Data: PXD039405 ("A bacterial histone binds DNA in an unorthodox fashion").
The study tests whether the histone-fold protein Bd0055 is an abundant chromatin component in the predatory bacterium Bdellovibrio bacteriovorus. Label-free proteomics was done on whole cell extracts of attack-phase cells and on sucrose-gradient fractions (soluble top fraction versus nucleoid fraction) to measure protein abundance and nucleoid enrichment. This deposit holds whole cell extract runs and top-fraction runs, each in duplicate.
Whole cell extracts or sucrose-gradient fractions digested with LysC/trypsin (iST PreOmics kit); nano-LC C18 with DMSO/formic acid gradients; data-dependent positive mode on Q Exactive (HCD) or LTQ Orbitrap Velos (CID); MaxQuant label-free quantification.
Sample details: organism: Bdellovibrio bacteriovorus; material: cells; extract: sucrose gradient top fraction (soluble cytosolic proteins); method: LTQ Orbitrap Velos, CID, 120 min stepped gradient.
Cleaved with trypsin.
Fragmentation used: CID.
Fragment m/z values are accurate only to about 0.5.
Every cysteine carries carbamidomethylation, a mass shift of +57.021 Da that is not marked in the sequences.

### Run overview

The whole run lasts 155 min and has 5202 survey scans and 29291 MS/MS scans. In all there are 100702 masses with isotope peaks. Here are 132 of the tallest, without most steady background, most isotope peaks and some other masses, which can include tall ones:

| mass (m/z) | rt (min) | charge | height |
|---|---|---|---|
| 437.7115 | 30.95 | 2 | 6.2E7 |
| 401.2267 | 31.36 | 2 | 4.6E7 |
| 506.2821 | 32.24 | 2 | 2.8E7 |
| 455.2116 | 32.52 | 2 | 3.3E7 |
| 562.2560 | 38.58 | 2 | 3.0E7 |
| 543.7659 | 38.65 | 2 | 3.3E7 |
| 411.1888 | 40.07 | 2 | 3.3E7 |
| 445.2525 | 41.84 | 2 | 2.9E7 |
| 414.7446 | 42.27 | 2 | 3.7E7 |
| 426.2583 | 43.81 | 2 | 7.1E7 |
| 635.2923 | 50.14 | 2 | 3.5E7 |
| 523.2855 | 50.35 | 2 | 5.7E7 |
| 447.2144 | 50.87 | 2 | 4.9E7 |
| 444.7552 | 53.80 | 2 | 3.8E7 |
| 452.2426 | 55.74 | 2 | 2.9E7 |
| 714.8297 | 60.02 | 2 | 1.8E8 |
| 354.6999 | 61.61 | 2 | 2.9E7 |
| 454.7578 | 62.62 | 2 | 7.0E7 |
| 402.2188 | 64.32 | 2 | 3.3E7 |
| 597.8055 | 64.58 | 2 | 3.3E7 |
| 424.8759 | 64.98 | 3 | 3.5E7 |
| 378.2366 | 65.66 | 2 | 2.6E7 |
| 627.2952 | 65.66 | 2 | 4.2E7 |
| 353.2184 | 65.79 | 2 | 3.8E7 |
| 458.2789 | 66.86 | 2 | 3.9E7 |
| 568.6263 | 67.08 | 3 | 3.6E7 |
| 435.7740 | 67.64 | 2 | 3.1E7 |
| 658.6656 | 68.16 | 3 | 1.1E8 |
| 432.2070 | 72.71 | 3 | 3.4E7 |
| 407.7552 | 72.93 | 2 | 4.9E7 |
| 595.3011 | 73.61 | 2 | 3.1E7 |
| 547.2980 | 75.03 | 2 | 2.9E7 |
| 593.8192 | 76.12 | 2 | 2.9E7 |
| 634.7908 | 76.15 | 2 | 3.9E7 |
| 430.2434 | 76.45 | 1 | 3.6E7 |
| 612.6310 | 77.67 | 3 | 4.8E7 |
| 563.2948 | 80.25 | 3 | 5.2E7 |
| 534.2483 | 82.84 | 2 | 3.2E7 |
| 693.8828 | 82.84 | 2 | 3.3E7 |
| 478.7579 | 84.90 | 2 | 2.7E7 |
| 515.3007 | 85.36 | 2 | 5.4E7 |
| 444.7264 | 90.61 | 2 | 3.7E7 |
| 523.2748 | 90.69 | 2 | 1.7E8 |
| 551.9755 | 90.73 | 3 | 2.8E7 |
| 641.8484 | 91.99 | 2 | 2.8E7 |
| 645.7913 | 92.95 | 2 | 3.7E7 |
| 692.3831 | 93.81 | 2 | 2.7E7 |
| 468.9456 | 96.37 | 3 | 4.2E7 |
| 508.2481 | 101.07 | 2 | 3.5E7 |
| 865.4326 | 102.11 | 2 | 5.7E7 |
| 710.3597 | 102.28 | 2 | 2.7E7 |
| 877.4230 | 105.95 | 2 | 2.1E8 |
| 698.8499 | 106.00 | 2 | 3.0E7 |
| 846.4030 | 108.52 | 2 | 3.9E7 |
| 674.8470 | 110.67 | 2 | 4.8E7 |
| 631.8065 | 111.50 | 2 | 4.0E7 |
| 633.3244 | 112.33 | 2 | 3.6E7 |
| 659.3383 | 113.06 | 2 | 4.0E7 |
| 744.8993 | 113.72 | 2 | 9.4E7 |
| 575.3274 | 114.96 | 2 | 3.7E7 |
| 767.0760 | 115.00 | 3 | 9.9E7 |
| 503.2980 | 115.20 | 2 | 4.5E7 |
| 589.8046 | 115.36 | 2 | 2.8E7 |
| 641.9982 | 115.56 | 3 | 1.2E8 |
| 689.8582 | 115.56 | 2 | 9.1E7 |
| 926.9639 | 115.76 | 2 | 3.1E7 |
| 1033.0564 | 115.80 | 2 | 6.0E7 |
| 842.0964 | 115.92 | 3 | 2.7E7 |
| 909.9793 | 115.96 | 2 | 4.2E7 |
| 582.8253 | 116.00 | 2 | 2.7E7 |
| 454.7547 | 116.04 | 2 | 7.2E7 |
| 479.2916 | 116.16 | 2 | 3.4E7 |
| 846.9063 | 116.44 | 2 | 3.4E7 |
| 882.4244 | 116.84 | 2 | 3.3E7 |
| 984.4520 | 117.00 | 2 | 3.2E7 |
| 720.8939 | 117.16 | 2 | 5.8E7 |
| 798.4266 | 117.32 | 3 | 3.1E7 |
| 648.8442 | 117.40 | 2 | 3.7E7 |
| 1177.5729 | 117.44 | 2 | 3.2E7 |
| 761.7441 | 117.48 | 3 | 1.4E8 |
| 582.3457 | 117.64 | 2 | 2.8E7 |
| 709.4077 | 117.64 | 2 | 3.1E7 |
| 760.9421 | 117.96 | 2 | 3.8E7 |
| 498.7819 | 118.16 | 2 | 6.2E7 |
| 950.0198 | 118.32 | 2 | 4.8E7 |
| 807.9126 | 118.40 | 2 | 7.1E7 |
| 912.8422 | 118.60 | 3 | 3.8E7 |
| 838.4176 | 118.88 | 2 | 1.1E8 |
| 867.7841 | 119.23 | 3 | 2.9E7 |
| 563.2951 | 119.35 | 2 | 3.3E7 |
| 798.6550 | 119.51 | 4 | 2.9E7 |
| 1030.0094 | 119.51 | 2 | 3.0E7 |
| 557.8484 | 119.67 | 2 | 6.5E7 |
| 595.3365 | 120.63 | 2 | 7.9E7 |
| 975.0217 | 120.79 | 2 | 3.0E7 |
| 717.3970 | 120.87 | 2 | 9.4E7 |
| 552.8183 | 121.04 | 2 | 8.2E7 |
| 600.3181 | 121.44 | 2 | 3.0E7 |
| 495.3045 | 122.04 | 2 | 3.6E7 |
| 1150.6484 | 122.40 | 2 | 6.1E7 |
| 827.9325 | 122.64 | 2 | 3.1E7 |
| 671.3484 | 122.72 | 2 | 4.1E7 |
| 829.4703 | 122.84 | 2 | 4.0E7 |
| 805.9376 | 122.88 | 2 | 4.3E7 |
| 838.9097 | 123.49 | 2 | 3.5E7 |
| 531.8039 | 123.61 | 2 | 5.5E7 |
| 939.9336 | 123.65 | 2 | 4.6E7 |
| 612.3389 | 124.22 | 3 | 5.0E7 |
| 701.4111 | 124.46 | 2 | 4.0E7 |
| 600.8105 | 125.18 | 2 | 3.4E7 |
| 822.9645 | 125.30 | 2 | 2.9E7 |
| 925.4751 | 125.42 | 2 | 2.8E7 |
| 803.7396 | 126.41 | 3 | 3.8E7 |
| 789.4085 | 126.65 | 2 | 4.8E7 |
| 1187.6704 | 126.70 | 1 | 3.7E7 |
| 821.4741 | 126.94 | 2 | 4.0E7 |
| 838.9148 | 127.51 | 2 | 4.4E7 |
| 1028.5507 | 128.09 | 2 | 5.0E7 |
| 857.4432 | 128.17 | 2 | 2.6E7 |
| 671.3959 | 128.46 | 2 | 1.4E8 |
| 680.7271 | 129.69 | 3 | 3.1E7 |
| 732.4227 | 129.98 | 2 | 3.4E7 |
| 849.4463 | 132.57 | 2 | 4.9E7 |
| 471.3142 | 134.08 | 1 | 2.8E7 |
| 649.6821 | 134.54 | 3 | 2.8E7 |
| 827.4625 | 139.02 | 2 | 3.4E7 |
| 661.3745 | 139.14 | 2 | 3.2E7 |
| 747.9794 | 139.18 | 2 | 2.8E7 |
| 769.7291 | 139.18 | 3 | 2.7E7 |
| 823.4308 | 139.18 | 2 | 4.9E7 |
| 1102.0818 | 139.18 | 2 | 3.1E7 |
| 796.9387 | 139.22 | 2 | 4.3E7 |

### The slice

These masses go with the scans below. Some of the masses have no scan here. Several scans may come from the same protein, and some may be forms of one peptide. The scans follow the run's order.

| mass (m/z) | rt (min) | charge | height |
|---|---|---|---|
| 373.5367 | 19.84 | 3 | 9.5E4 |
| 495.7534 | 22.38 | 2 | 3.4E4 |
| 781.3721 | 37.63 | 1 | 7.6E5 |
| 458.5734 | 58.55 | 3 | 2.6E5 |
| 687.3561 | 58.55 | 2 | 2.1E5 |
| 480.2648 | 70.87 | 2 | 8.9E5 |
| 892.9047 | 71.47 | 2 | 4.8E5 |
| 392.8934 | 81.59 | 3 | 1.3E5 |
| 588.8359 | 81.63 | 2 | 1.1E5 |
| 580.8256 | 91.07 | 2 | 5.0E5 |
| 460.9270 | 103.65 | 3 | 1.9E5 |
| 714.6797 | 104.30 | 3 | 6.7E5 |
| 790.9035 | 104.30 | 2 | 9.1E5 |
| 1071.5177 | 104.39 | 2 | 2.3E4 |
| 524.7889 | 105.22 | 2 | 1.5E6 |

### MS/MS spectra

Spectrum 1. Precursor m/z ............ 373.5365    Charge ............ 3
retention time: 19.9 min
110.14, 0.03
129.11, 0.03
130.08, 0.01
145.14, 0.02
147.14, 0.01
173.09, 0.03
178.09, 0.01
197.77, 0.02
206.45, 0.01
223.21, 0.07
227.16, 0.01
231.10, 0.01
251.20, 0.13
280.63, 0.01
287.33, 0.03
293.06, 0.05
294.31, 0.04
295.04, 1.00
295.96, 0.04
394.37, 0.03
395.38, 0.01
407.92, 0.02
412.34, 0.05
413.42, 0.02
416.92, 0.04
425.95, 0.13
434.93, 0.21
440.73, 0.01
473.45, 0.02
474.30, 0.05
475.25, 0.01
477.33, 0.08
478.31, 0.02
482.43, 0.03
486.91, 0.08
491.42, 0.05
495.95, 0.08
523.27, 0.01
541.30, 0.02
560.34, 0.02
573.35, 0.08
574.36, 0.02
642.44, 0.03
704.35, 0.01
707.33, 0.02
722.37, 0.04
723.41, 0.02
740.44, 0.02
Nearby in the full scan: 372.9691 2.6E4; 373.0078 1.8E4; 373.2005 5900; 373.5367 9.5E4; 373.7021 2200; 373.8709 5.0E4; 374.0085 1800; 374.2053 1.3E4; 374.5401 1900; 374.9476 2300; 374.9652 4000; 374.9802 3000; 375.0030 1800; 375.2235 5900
Possible sequences: {"HLPETEHKK": "high, 99%"}
Source protein: Putative permease (Bd1840, Q6MM08)
Explained peaks: y7++ 434.93; y7-H2O++ 425.95; b2 251.20; b8++ 486.91; b4 477.33; a2 223.21; y3 412.34; y8++ 491.42; y3-H2O 394.37; y5 642.44; y4 541.30; b4 M+1 478.31; y3 M+1 413.42

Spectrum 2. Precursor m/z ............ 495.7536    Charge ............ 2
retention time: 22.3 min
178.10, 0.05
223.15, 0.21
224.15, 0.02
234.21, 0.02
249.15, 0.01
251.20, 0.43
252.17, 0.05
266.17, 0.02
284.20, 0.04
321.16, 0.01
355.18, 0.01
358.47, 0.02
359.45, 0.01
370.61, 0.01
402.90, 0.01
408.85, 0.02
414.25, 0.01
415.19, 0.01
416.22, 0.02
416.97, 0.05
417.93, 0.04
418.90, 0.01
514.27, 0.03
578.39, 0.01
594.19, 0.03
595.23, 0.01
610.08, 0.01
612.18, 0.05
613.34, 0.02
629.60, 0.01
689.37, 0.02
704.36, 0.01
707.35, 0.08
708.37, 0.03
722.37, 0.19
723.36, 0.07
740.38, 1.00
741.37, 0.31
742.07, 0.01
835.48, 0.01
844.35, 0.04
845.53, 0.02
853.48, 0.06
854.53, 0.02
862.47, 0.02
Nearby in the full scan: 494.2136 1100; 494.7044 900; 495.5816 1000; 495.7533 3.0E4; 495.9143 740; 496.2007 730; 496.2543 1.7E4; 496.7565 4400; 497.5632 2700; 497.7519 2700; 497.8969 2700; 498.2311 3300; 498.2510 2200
Relative to scan 1, the neutral mass is about 128.10 Da lighter. The peaks in common include scan 1's b2. Moved by the same mass: scan 1's y3 to 284.20 (y2 here), y5 to 514.27 (y4 here).
Possible sequences: {"HLPETEHK": "high, 99%"}
Source protein: Putative permease (Bd1840, Q6MM08)
Explained peaks: y6 740.38; b2 251.20; y6 M+1 741.37; a2 223.15; y6-H2O 722.37; b6 707.35; y7 853.48; y2 284.20; b7 844.35; y4 514.27; b6 M+1 708.37; y2-H2O 266.17; y7 M+1 854.53; b7 M+1 845.53

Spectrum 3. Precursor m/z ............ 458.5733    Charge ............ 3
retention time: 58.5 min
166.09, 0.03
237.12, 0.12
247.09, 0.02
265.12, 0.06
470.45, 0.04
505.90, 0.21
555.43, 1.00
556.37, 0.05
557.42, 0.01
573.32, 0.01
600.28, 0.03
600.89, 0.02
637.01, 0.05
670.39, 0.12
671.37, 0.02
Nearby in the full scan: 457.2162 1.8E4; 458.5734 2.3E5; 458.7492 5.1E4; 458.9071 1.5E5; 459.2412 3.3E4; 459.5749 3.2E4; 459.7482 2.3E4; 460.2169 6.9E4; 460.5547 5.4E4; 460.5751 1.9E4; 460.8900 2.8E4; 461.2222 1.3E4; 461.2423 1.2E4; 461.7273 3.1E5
Possible sequences: {"TYVAGTSYDLRK": "fairly high, 90%"}
Source protein: Transketolase-like pyrimidine-binding domain-containing protein (Bd3475, Q6MHR5)
Explained peaks: y10++ 555.43; y9++ 505.90; a2 237.12; b2 265.12; y11++ 637.01; y8++ 470.45; b2-H2O 247.09

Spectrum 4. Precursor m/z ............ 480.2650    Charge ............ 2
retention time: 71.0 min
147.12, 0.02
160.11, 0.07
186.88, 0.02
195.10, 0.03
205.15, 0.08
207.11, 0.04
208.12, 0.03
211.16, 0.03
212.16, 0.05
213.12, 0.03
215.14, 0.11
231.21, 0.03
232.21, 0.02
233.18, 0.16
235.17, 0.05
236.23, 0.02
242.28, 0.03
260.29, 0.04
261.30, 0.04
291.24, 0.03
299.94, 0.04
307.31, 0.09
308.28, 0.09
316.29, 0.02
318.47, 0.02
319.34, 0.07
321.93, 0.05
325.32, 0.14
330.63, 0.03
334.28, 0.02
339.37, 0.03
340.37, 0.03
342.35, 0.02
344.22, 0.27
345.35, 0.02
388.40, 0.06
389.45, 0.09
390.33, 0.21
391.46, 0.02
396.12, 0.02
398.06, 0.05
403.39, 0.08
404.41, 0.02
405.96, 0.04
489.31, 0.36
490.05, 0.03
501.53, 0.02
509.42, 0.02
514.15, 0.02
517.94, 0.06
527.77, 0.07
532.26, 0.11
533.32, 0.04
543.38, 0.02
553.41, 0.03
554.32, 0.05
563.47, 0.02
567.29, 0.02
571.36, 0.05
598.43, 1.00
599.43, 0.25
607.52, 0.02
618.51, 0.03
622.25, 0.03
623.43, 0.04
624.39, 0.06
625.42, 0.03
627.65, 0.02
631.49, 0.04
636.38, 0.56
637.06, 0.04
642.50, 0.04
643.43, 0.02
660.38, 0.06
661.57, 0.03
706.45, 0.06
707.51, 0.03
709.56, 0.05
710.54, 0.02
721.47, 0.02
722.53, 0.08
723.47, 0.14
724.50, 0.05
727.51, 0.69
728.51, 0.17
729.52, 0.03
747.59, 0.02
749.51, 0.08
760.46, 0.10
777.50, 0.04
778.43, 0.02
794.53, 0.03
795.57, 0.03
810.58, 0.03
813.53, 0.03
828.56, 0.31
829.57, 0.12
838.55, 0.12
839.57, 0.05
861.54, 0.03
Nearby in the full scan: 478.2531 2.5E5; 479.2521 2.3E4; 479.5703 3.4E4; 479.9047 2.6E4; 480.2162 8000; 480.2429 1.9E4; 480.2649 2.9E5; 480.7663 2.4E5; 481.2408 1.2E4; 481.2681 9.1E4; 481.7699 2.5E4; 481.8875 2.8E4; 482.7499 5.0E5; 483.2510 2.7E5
Possible sequences: {"MTEPIQIK": "high, 99%"}
Source protein: Transketolase-like pyrimidine-binding domain-containing protein (Bd3475, Q6MHR5)
Explained peaks: y5 598.43; y6 727.51; y7 828.56; b3-H2O 344.22; y5 M+1 599.43; y6 M+1 728.51; b2 233.18; y7 M+1 829.57; b2-H2O 215.14; a2 205.15; y3 388.40; b5-H2O 554.32; y2 260.29; b7 813.53; y7-H2O 810.58; a3 334.28; y1 147.12

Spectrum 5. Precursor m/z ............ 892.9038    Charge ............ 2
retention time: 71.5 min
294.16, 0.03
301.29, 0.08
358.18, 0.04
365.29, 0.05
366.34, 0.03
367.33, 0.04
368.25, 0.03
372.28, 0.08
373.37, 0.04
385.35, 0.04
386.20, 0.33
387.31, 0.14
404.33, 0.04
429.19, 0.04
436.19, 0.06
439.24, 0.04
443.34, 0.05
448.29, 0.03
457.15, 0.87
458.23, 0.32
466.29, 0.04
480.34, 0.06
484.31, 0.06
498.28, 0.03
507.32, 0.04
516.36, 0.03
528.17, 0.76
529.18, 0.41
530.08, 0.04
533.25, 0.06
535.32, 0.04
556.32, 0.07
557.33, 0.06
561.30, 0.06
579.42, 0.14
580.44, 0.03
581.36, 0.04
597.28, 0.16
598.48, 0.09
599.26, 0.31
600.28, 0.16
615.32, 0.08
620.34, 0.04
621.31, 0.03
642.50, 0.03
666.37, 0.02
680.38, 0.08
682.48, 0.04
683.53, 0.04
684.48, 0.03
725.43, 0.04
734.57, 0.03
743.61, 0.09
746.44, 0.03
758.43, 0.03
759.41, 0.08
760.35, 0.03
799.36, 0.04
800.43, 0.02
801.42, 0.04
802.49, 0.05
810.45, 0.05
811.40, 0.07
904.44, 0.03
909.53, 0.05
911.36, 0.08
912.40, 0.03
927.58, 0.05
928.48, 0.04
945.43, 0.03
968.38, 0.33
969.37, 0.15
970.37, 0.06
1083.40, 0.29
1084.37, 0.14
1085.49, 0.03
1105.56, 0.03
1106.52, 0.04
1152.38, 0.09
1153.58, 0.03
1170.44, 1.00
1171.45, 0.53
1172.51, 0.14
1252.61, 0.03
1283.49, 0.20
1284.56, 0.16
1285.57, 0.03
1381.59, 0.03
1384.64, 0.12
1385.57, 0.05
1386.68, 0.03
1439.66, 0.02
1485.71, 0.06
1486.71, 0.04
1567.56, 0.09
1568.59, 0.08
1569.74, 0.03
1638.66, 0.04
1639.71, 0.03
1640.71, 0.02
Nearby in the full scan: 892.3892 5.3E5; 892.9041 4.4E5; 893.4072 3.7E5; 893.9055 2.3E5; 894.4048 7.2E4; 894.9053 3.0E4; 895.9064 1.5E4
Possible sequences: {"VTVTTISDGACM(+15.99)EGEAK": "high, 99%"}
Source protein: Transketolase-like pyrimidine-binding domain-containing protein (Bd3475, Q6MHR5)
Explained peaks: y11 1170.44; y11 M+1 1171.45; y4-H2O 386.20; y9 968.38; y10 1083.40; y12 1283.49; b6-H2O 597.28; y12 M+1 1284.56; y9 M+1 969.37; y10 M+1 1084.37; y13 1384.64; b15 1567.56; y14++ 743.61; y11-H2O 1152.38; y8 911.36; y6 680.38; b6 615.32; b15 M+1 1568.59; y14 1485.71; y5 533.25; b5-H2O 484.31; y13 M+1 1385.57; y14 M+1 1486.71; b16 1638.66; y4 404.33; b8-H2O 799.36; y8 M+1 912.40; b16 M+1 1639.71; b12 1252.61; b10 945.43; b11 1105.56; b13 1381.59

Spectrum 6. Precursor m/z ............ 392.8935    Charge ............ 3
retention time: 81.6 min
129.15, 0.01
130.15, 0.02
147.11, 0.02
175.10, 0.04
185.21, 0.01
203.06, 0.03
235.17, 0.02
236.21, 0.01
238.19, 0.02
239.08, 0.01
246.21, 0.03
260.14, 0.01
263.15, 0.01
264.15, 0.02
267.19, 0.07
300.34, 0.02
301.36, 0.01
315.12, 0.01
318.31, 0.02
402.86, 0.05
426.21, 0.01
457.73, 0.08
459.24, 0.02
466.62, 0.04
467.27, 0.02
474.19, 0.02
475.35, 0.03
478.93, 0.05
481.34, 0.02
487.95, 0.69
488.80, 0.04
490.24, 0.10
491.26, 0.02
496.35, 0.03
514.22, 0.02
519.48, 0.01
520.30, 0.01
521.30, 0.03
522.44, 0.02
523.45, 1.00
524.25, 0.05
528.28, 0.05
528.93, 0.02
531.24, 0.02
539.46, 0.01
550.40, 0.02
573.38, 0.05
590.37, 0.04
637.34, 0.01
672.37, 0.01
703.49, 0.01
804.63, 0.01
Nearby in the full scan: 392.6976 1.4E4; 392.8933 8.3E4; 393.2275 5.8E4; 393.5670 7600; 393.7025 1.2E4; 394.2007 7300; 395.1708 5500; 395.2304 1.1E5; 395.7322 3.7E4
Possible sequences: {"MAGLTLDSLKK": "high, 99%"}
Source protein: Transketolase-like pyrimidine-binding domain-containing protein (Bd3475, Q6MHR5)
Explained peaks: y10++ 523.45; y9++ 487.95; y9-H2O++ 478.93; y5-NH3 573.38; y7++ 402.86; a2 175.10; y5 590.37; b2 203.06; y4 475.35

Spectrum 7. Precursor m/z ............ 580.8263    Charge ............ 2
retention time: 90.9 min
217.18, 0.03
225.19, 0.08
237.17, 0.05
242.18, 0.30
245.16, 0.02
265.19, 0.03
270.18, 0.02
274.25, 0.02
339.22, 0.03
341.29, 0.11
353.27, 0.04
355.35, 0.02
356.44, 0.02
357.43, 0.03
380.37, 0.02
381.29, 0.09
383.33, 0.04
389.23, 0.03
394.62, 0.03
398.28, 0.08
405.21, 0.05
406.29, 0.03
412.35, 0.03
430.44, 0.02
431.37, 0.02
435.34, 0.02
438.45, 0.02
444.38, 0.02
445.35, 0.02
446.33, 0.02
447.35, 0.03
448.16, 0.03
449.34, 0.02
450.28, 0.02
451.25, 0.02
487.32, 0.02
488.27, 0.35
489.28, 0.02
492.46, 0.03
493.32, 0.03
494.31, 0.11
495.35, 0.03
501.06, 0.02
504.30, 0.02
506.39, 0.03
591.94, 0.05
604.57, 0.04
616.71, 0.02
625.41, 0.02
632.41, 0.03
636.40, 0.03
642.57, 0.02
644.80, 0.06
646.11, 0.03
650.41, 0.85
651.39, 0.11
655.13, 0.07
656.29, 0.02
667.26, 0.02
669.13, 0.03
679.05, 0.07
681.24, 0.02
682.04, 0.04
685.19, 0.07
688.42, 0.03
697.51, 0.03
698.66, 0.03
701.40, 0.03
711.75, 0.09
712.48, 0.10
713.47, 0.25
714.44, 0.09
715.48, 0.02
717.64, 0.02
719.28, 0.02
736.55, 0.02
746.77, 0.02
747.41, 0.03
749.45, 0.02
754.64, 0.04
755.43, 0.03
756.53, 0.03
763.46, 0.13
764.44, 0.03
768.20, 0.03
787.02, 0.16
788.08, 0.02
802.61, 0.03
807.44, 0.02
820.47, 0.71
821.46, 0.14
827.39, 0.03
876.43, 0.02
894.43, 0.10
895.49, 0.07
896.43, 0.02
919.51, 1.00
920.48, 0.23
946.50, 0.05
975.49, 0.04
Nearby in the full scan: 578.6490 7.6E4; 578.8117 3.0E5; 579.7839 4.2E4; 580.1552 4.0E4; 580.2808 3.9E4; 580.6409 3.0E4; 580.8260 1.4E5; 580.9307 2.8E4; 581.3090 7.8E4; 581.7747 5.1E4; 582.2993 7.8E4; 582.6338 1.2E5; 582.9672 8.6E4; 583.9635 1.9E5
Possible sequences: {"IQVGISSAMVR": "high, 99%"}
Source protein: Transketolase-like pyrimidine-binding domain-containing protein (Bd3475, Q6MHR5)
Explained peaks: y9 919.51; y6 650.41; y8 820.47; b2 242.18; y9 M+1 920.48; y8 M+1 821.46; y7 763.46; b3 341.29; b5-NH3 494.31; y6 M+1 651.39; b4-NH3 381.29; b2-NH3 225.19; b4 398.28; y3 405.21; y7 M+1 764.44; b5-NH3 M+1 495.35; y2 274.25

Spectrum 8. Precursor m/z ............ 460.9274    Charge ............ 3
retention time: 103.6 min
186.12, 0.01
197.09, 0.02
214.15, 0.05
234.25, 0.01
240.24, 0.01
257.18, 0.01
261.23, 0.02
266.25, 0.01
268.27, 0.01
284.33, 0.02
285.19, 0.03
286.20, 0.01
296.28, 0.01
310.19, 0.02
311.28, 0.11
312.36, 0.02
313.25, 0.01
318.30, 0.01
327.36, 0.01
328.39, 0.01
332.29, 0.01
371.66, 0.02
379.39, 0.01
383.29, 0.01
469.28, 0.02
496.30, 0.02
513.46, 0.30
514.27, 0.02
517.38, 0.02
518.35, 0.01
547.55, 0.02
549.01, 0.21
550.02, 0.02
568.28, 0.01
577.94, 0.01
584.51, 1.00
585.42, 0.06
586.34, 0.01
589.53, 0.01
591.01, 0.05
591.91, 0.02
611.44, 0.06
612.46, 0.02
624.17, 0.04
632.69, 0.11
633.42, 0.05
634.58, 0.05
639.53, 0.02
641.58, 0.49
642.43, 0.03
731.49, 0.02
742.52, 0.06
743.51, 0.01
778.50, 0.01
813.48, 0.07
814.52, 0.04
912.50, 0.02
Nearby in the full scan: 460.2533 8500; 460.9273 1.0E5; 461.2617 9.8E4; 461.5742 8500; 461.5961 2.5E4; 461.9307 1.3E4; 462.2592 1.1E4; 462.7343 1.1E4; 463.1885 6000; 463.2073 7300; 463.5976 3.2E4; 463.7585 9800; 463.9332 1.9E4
Possible sequences: {"VNAALVAMDVIHK": "high, 99%"}
Source protein: Putative MTA/SAH nucleosidase (Bd0846, Q6MPK6)
Explained peaks: y11++ 584.51; y12++ 641.58; y9++ 513.46; y10++ 549.01; b7-H2O++ 311.28; y12-H2O++ or y12-NH3++ 632.69; y7 813.48; y5 611.44; y6 742.52; b2 214.15; y7 M+1 814.52; b3 285.19; y6++ 371.66; y4 496.30; y5 M+1 612.46; y8 912.50; y6 M+1 743.51

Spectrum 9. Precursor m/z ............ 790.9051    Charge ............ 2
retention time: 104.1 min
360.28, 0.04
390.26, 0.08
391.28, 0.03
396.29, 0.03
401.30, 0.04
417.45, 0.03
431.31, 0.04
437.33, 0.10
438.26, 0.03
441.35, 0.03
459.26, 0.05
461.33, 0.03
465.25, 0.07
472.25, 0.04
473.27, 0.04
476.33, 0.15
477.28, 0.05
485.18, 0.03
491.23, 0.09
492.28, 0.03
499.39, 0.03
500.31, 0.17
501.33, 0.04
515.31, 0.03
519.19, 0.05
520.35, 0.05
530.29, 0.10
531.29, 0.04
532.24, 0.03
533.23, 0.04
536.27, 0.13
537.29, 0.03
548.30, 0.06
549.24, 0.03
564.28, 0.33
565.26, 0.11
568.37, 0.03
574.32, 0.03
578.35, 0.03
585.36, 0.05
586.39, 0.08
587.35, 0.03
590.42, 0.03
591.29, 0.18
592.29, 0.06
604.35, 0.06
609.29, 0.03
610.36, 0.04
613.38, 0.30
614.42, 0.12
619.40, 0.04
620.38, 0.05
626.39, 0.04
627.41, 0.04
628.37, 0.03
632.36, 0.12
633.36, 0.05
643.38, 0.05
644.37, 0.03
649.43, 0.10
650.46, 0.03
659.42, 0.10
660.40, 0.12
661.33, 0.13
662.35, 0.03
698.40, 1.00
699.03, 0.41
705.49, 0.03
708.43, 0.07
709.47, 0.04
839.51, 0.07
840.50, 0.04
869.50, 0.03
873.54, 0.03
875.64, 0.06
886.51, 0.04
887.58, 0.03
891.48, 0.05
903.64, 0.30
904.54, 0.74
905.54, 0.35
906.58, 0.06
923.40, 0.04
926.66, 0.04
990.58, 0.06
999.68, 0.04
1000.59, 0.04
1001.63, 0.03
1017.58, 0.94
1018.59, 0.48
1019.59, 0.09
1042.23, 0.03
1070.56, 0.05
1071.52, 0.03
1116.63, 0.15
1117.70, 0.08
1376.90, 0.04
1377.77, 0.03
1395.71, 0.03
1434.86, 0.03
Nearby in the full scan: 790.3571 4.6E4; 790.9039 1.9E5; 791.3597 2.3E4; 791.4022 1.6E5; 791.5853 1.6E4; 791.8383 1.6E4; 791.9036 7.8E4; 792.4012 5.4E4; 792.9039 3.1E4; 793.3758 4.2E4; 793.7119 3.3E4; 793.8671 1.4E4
Possible sequences: {"M(+15.99)GPYVLIISDNNTK": "high, 99%"}
Source protein: Transketolase-like pyrimidine-binding domain-containing protein (Bd3475, Q6MHR5)
Explained peaks: y9 1017.58; y8 904.54; y9 M+1 1018.59; y8 M+1 905.54; b5 564.28; b8 903.64; y5 591.29; y9-H2O++ 500.31; y4 476.33; y10 1116.63; y6-NH3 661.33; a5 536.27; y6-H2O or b6-NH3 660.40; b5 M+1 565.26; a6 649.43; b6-H2O 659.42; a4 437.33; y10 M+1 1117.70; b4 465.25; b9 990.58; y5 M+1 592.29; y4 M+1 477.28; y4-NH3 459.26; y9-NH3 1000.59; y6-NH3 M+1 662.35; y5-NH3 574.32; b13 1434.86; y9-NH3 M+1 1001.63

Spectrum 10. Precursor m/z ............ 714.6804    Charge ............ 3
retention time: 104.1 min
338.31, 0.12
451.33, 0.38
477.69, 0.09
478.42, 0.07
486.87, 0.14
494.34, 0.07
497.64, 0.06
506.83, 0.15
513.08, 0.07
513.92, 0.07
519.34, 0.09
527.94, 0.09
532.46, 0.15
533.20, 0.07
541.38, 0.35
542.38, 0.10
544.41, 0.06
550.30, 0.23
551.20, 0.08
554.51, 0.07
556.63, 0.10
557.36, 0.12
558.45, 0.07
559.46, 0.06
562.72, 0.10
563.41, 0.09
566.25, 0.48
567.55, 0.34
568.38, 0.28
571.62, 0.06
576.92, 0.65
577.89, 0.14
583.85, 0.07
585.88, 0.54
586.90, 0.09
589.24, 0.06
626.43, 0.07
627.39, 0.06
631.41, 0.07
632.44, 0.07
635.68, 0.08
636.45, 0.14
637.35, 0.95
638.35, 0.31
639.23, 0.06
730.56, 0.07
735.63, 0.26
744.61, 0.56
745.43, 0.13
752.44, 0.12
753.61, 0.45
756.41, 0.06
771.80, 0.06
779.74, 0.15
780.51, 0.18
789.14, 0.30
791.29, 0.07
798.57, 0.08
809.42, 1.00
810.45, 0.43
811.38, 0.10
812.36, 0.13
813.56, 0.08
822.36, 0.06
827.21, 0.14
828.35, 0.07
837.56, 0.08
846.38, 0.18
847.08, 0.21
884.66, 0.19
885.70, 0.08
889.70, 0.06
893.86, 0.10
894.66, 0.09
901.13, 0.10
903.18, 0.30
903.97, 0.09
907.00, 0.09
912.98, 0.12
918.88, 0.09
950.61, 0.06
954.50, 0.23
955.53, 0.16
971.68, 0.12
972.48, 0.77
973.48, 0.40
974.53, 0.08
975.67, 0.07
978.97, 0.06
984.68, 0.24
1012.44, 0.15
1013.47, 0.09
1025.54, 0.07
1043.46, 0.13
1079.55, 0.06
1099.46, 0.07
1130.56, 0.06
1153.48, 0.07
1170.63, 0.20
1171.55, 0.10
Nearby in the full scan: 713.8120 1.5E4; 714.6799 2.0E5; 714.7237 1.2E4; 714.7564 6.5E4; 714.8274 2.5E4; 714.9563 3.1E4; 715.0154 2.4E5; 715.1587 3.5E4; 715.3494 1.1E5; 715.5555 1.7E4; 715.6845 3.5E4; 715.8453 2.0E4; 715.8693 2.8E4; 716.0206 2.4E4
Possible sequences: {"SLGVHGEFGQSAYTAADLYR": "high, 99%"}
Source protein: Transketolase-like pyrimidine-binding domain-containing protein (Bd3475, Q6MHR5)
Explained peaks: y7 809.42; y5 637.35; y8 972.48; b12-H2O++ 576.92; b15-H2O++ 744.61; b12++ 585.88; y4 566.25; b15++ 753.61; y7 M+1 810.45; y8 M+1 973.48; y3 451.33; b11-H2O++ 541.38; y5 M+1 638.35; b18++ 903.18; b16++ 789.14; b19++ 984.68; y8-H2O 954.50; b11++ 550.30; b12 1170.63; b17++ 846.38; y8-H2O M+1 955.53; b10++ 506.83; b10 1012.44; y8++ 486.87; y9 1043.46; y18++ 971.68; y2 338.31; b12 M+1 1171.55; b10 M+1 1013.47; b17-H2O++ 837.56; b5 494.34; b11 1099.46; y9-H2O 1025.54; y10 1130.56

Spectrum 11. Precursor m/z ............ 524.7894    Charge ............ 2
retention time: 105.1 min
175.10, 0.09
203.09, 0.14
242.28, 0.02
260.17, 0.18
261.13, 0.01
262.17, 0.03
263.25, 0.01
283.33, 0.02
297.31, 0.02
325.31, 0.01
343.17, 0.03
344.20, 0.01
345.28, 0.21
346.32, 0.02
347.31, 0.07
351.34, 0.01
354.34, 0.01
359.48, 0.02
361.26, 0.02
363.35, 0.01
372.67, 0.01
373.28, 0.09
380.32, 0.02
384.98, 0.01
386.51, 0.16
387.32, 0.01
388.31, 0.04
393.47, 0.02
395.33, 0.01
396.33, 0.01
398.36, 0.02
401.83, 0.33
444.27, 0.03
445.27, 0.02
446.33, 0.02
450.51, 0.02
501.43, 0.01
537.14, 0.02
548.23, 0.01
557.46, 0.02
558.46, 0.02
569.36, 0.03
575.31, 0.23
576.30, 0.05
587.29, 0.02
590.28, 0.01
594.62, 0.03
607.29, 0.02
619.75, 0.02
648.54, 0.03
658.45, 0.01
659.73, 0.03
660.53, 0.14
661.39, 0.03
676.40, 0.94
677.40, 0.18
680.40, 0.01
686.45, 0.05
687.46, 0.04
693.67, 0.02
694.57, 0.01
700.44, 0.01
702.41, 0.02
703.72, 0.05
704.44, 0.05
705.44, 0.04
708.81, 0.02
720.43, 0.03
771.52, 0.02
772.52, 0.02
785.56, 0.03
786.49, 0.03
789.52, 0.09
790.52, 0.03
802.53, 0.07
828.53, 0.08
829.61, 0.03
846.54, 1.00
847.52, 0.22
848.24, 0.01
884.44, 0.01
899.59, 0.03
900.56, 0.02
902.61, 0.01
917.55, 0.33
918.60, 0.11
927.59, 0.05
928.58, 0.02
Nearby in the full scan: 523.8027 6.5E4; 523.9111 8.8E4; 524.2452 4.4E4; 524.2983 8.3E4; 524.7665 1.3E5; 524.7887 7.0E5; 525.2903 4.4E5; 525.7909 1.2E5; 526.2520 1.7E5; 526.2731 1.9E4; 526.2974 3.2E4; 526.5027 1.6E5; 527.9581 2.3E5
Possible sequences: {"MAGLTLDSLK": "high, 99%"}
Source protein: Transketolase-like pyrimidine-binding domain-containing protein (Bd3475, Q6MHR5)
Explained peaks: y8 846.54; y6 676.40; y9 917.55; y5 575.31; y8 M+1 847.52; a4 345.28; b3 or y2 260.17; y6 M+1 677.40; y7-H2O++ 386.51; b2 203.09; y9 M+1 918.60; a2 175.10; b4 373.28; y7 789.52; y8-H2O 828.53; y3 347.31; y5 M+1 576.30; y9-H2O 899.59; b6-H2O 569.36; y4-H2O 444.27; y7 M+1 790.52; b7 702.41; y5-H2O 557.46; b6 587.29

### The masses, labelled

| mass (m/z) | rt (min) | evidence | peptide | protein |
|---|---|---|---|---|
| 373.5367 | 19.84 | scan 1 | HLPETEHKK | Putative permease (Q6MM08) |
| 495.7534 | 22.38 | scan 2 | HLPETEHK | Putative permease (Q6MM08) |
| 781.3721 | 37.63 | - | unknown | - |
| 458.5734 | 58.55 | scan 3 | TYVAGTSYDLRK | Transketolase-like pyrimidine-binding domain-containing protein (Q6MHR5) |
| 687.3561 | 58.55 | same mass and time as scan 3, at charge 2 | TYVAGTSYDLRK | Transketolase-like pyrimidine-binding domain-containing protein (Q6MHR5) |
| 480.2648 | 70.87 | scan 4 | MTEPIQIK | Transketolase-like pyrimidine-binding domain-containing protein (Q6MHR5) |
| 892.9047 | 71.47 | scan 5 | VTVTTISDGACM(+15.99)EGEAK | Transketolase-like pyrimidine-binding domain-containing protein (Q6MHR5) |
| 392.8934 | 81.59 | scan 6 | MAGLTLDSLKK | Transketolase-like pyrimidine-binding domain-containing protein (Q6MHR5) |
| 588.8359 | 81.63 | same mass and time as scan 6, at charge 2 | MAGLTLDSLKK | Transketolase-like pyrimidine-binding domain-containing protein (Q6MHR5) |
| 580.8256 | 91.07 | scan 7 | IQVGISSAMVR | Transketolase-like pyrimidine-binding domain-containing protein (Q6MHR5) |
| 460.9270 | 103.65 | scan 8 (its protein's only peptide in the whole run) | VNAALVAMDVIHK | Putative MTA/SAH nucleosidase (Q6MPK6) (rests on one peptide) |
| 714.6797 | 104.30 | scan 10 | SLGVHGEFGQSAYTAADLYR | Transketolase-like pyrimidine-binding domain-containing protein (Q6MHR5) |
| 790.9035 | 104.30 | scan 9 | M(+15.99)GPYVLIISDNNTK | Transketolase-like pyrimidine-binding domain-containing protein (Q6MHR5) |
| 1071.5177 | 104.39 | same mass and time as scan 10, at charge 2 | SLGVHGEFGQSAYTAADLYR | Transketolase-like pyrimidine-binding domain-containing protein (Q6MHR5) |
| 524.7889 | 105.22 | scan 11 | MAGLTLDSLK | Transketolase-like pyrimidine-binding domain-containing protein (Q6MHR5) |

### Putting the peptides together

- Scans 1 and 2: 2 peptides of Putative permease (Bd1840, Q6MM08). These scans cover residues 216-224 of its 451 residues.
- Scans 3, 4, 5, 6, 7, 9, 10 and 11: 8 peptides of Transketolase-like pyrimidine-binding domain-containing protein (Bd3475, Q6MHR5). These scans cover residues 1-8, 115-125, 175-191, 206-219, 352-362, 525-536 and 635-654 of its 677 residues.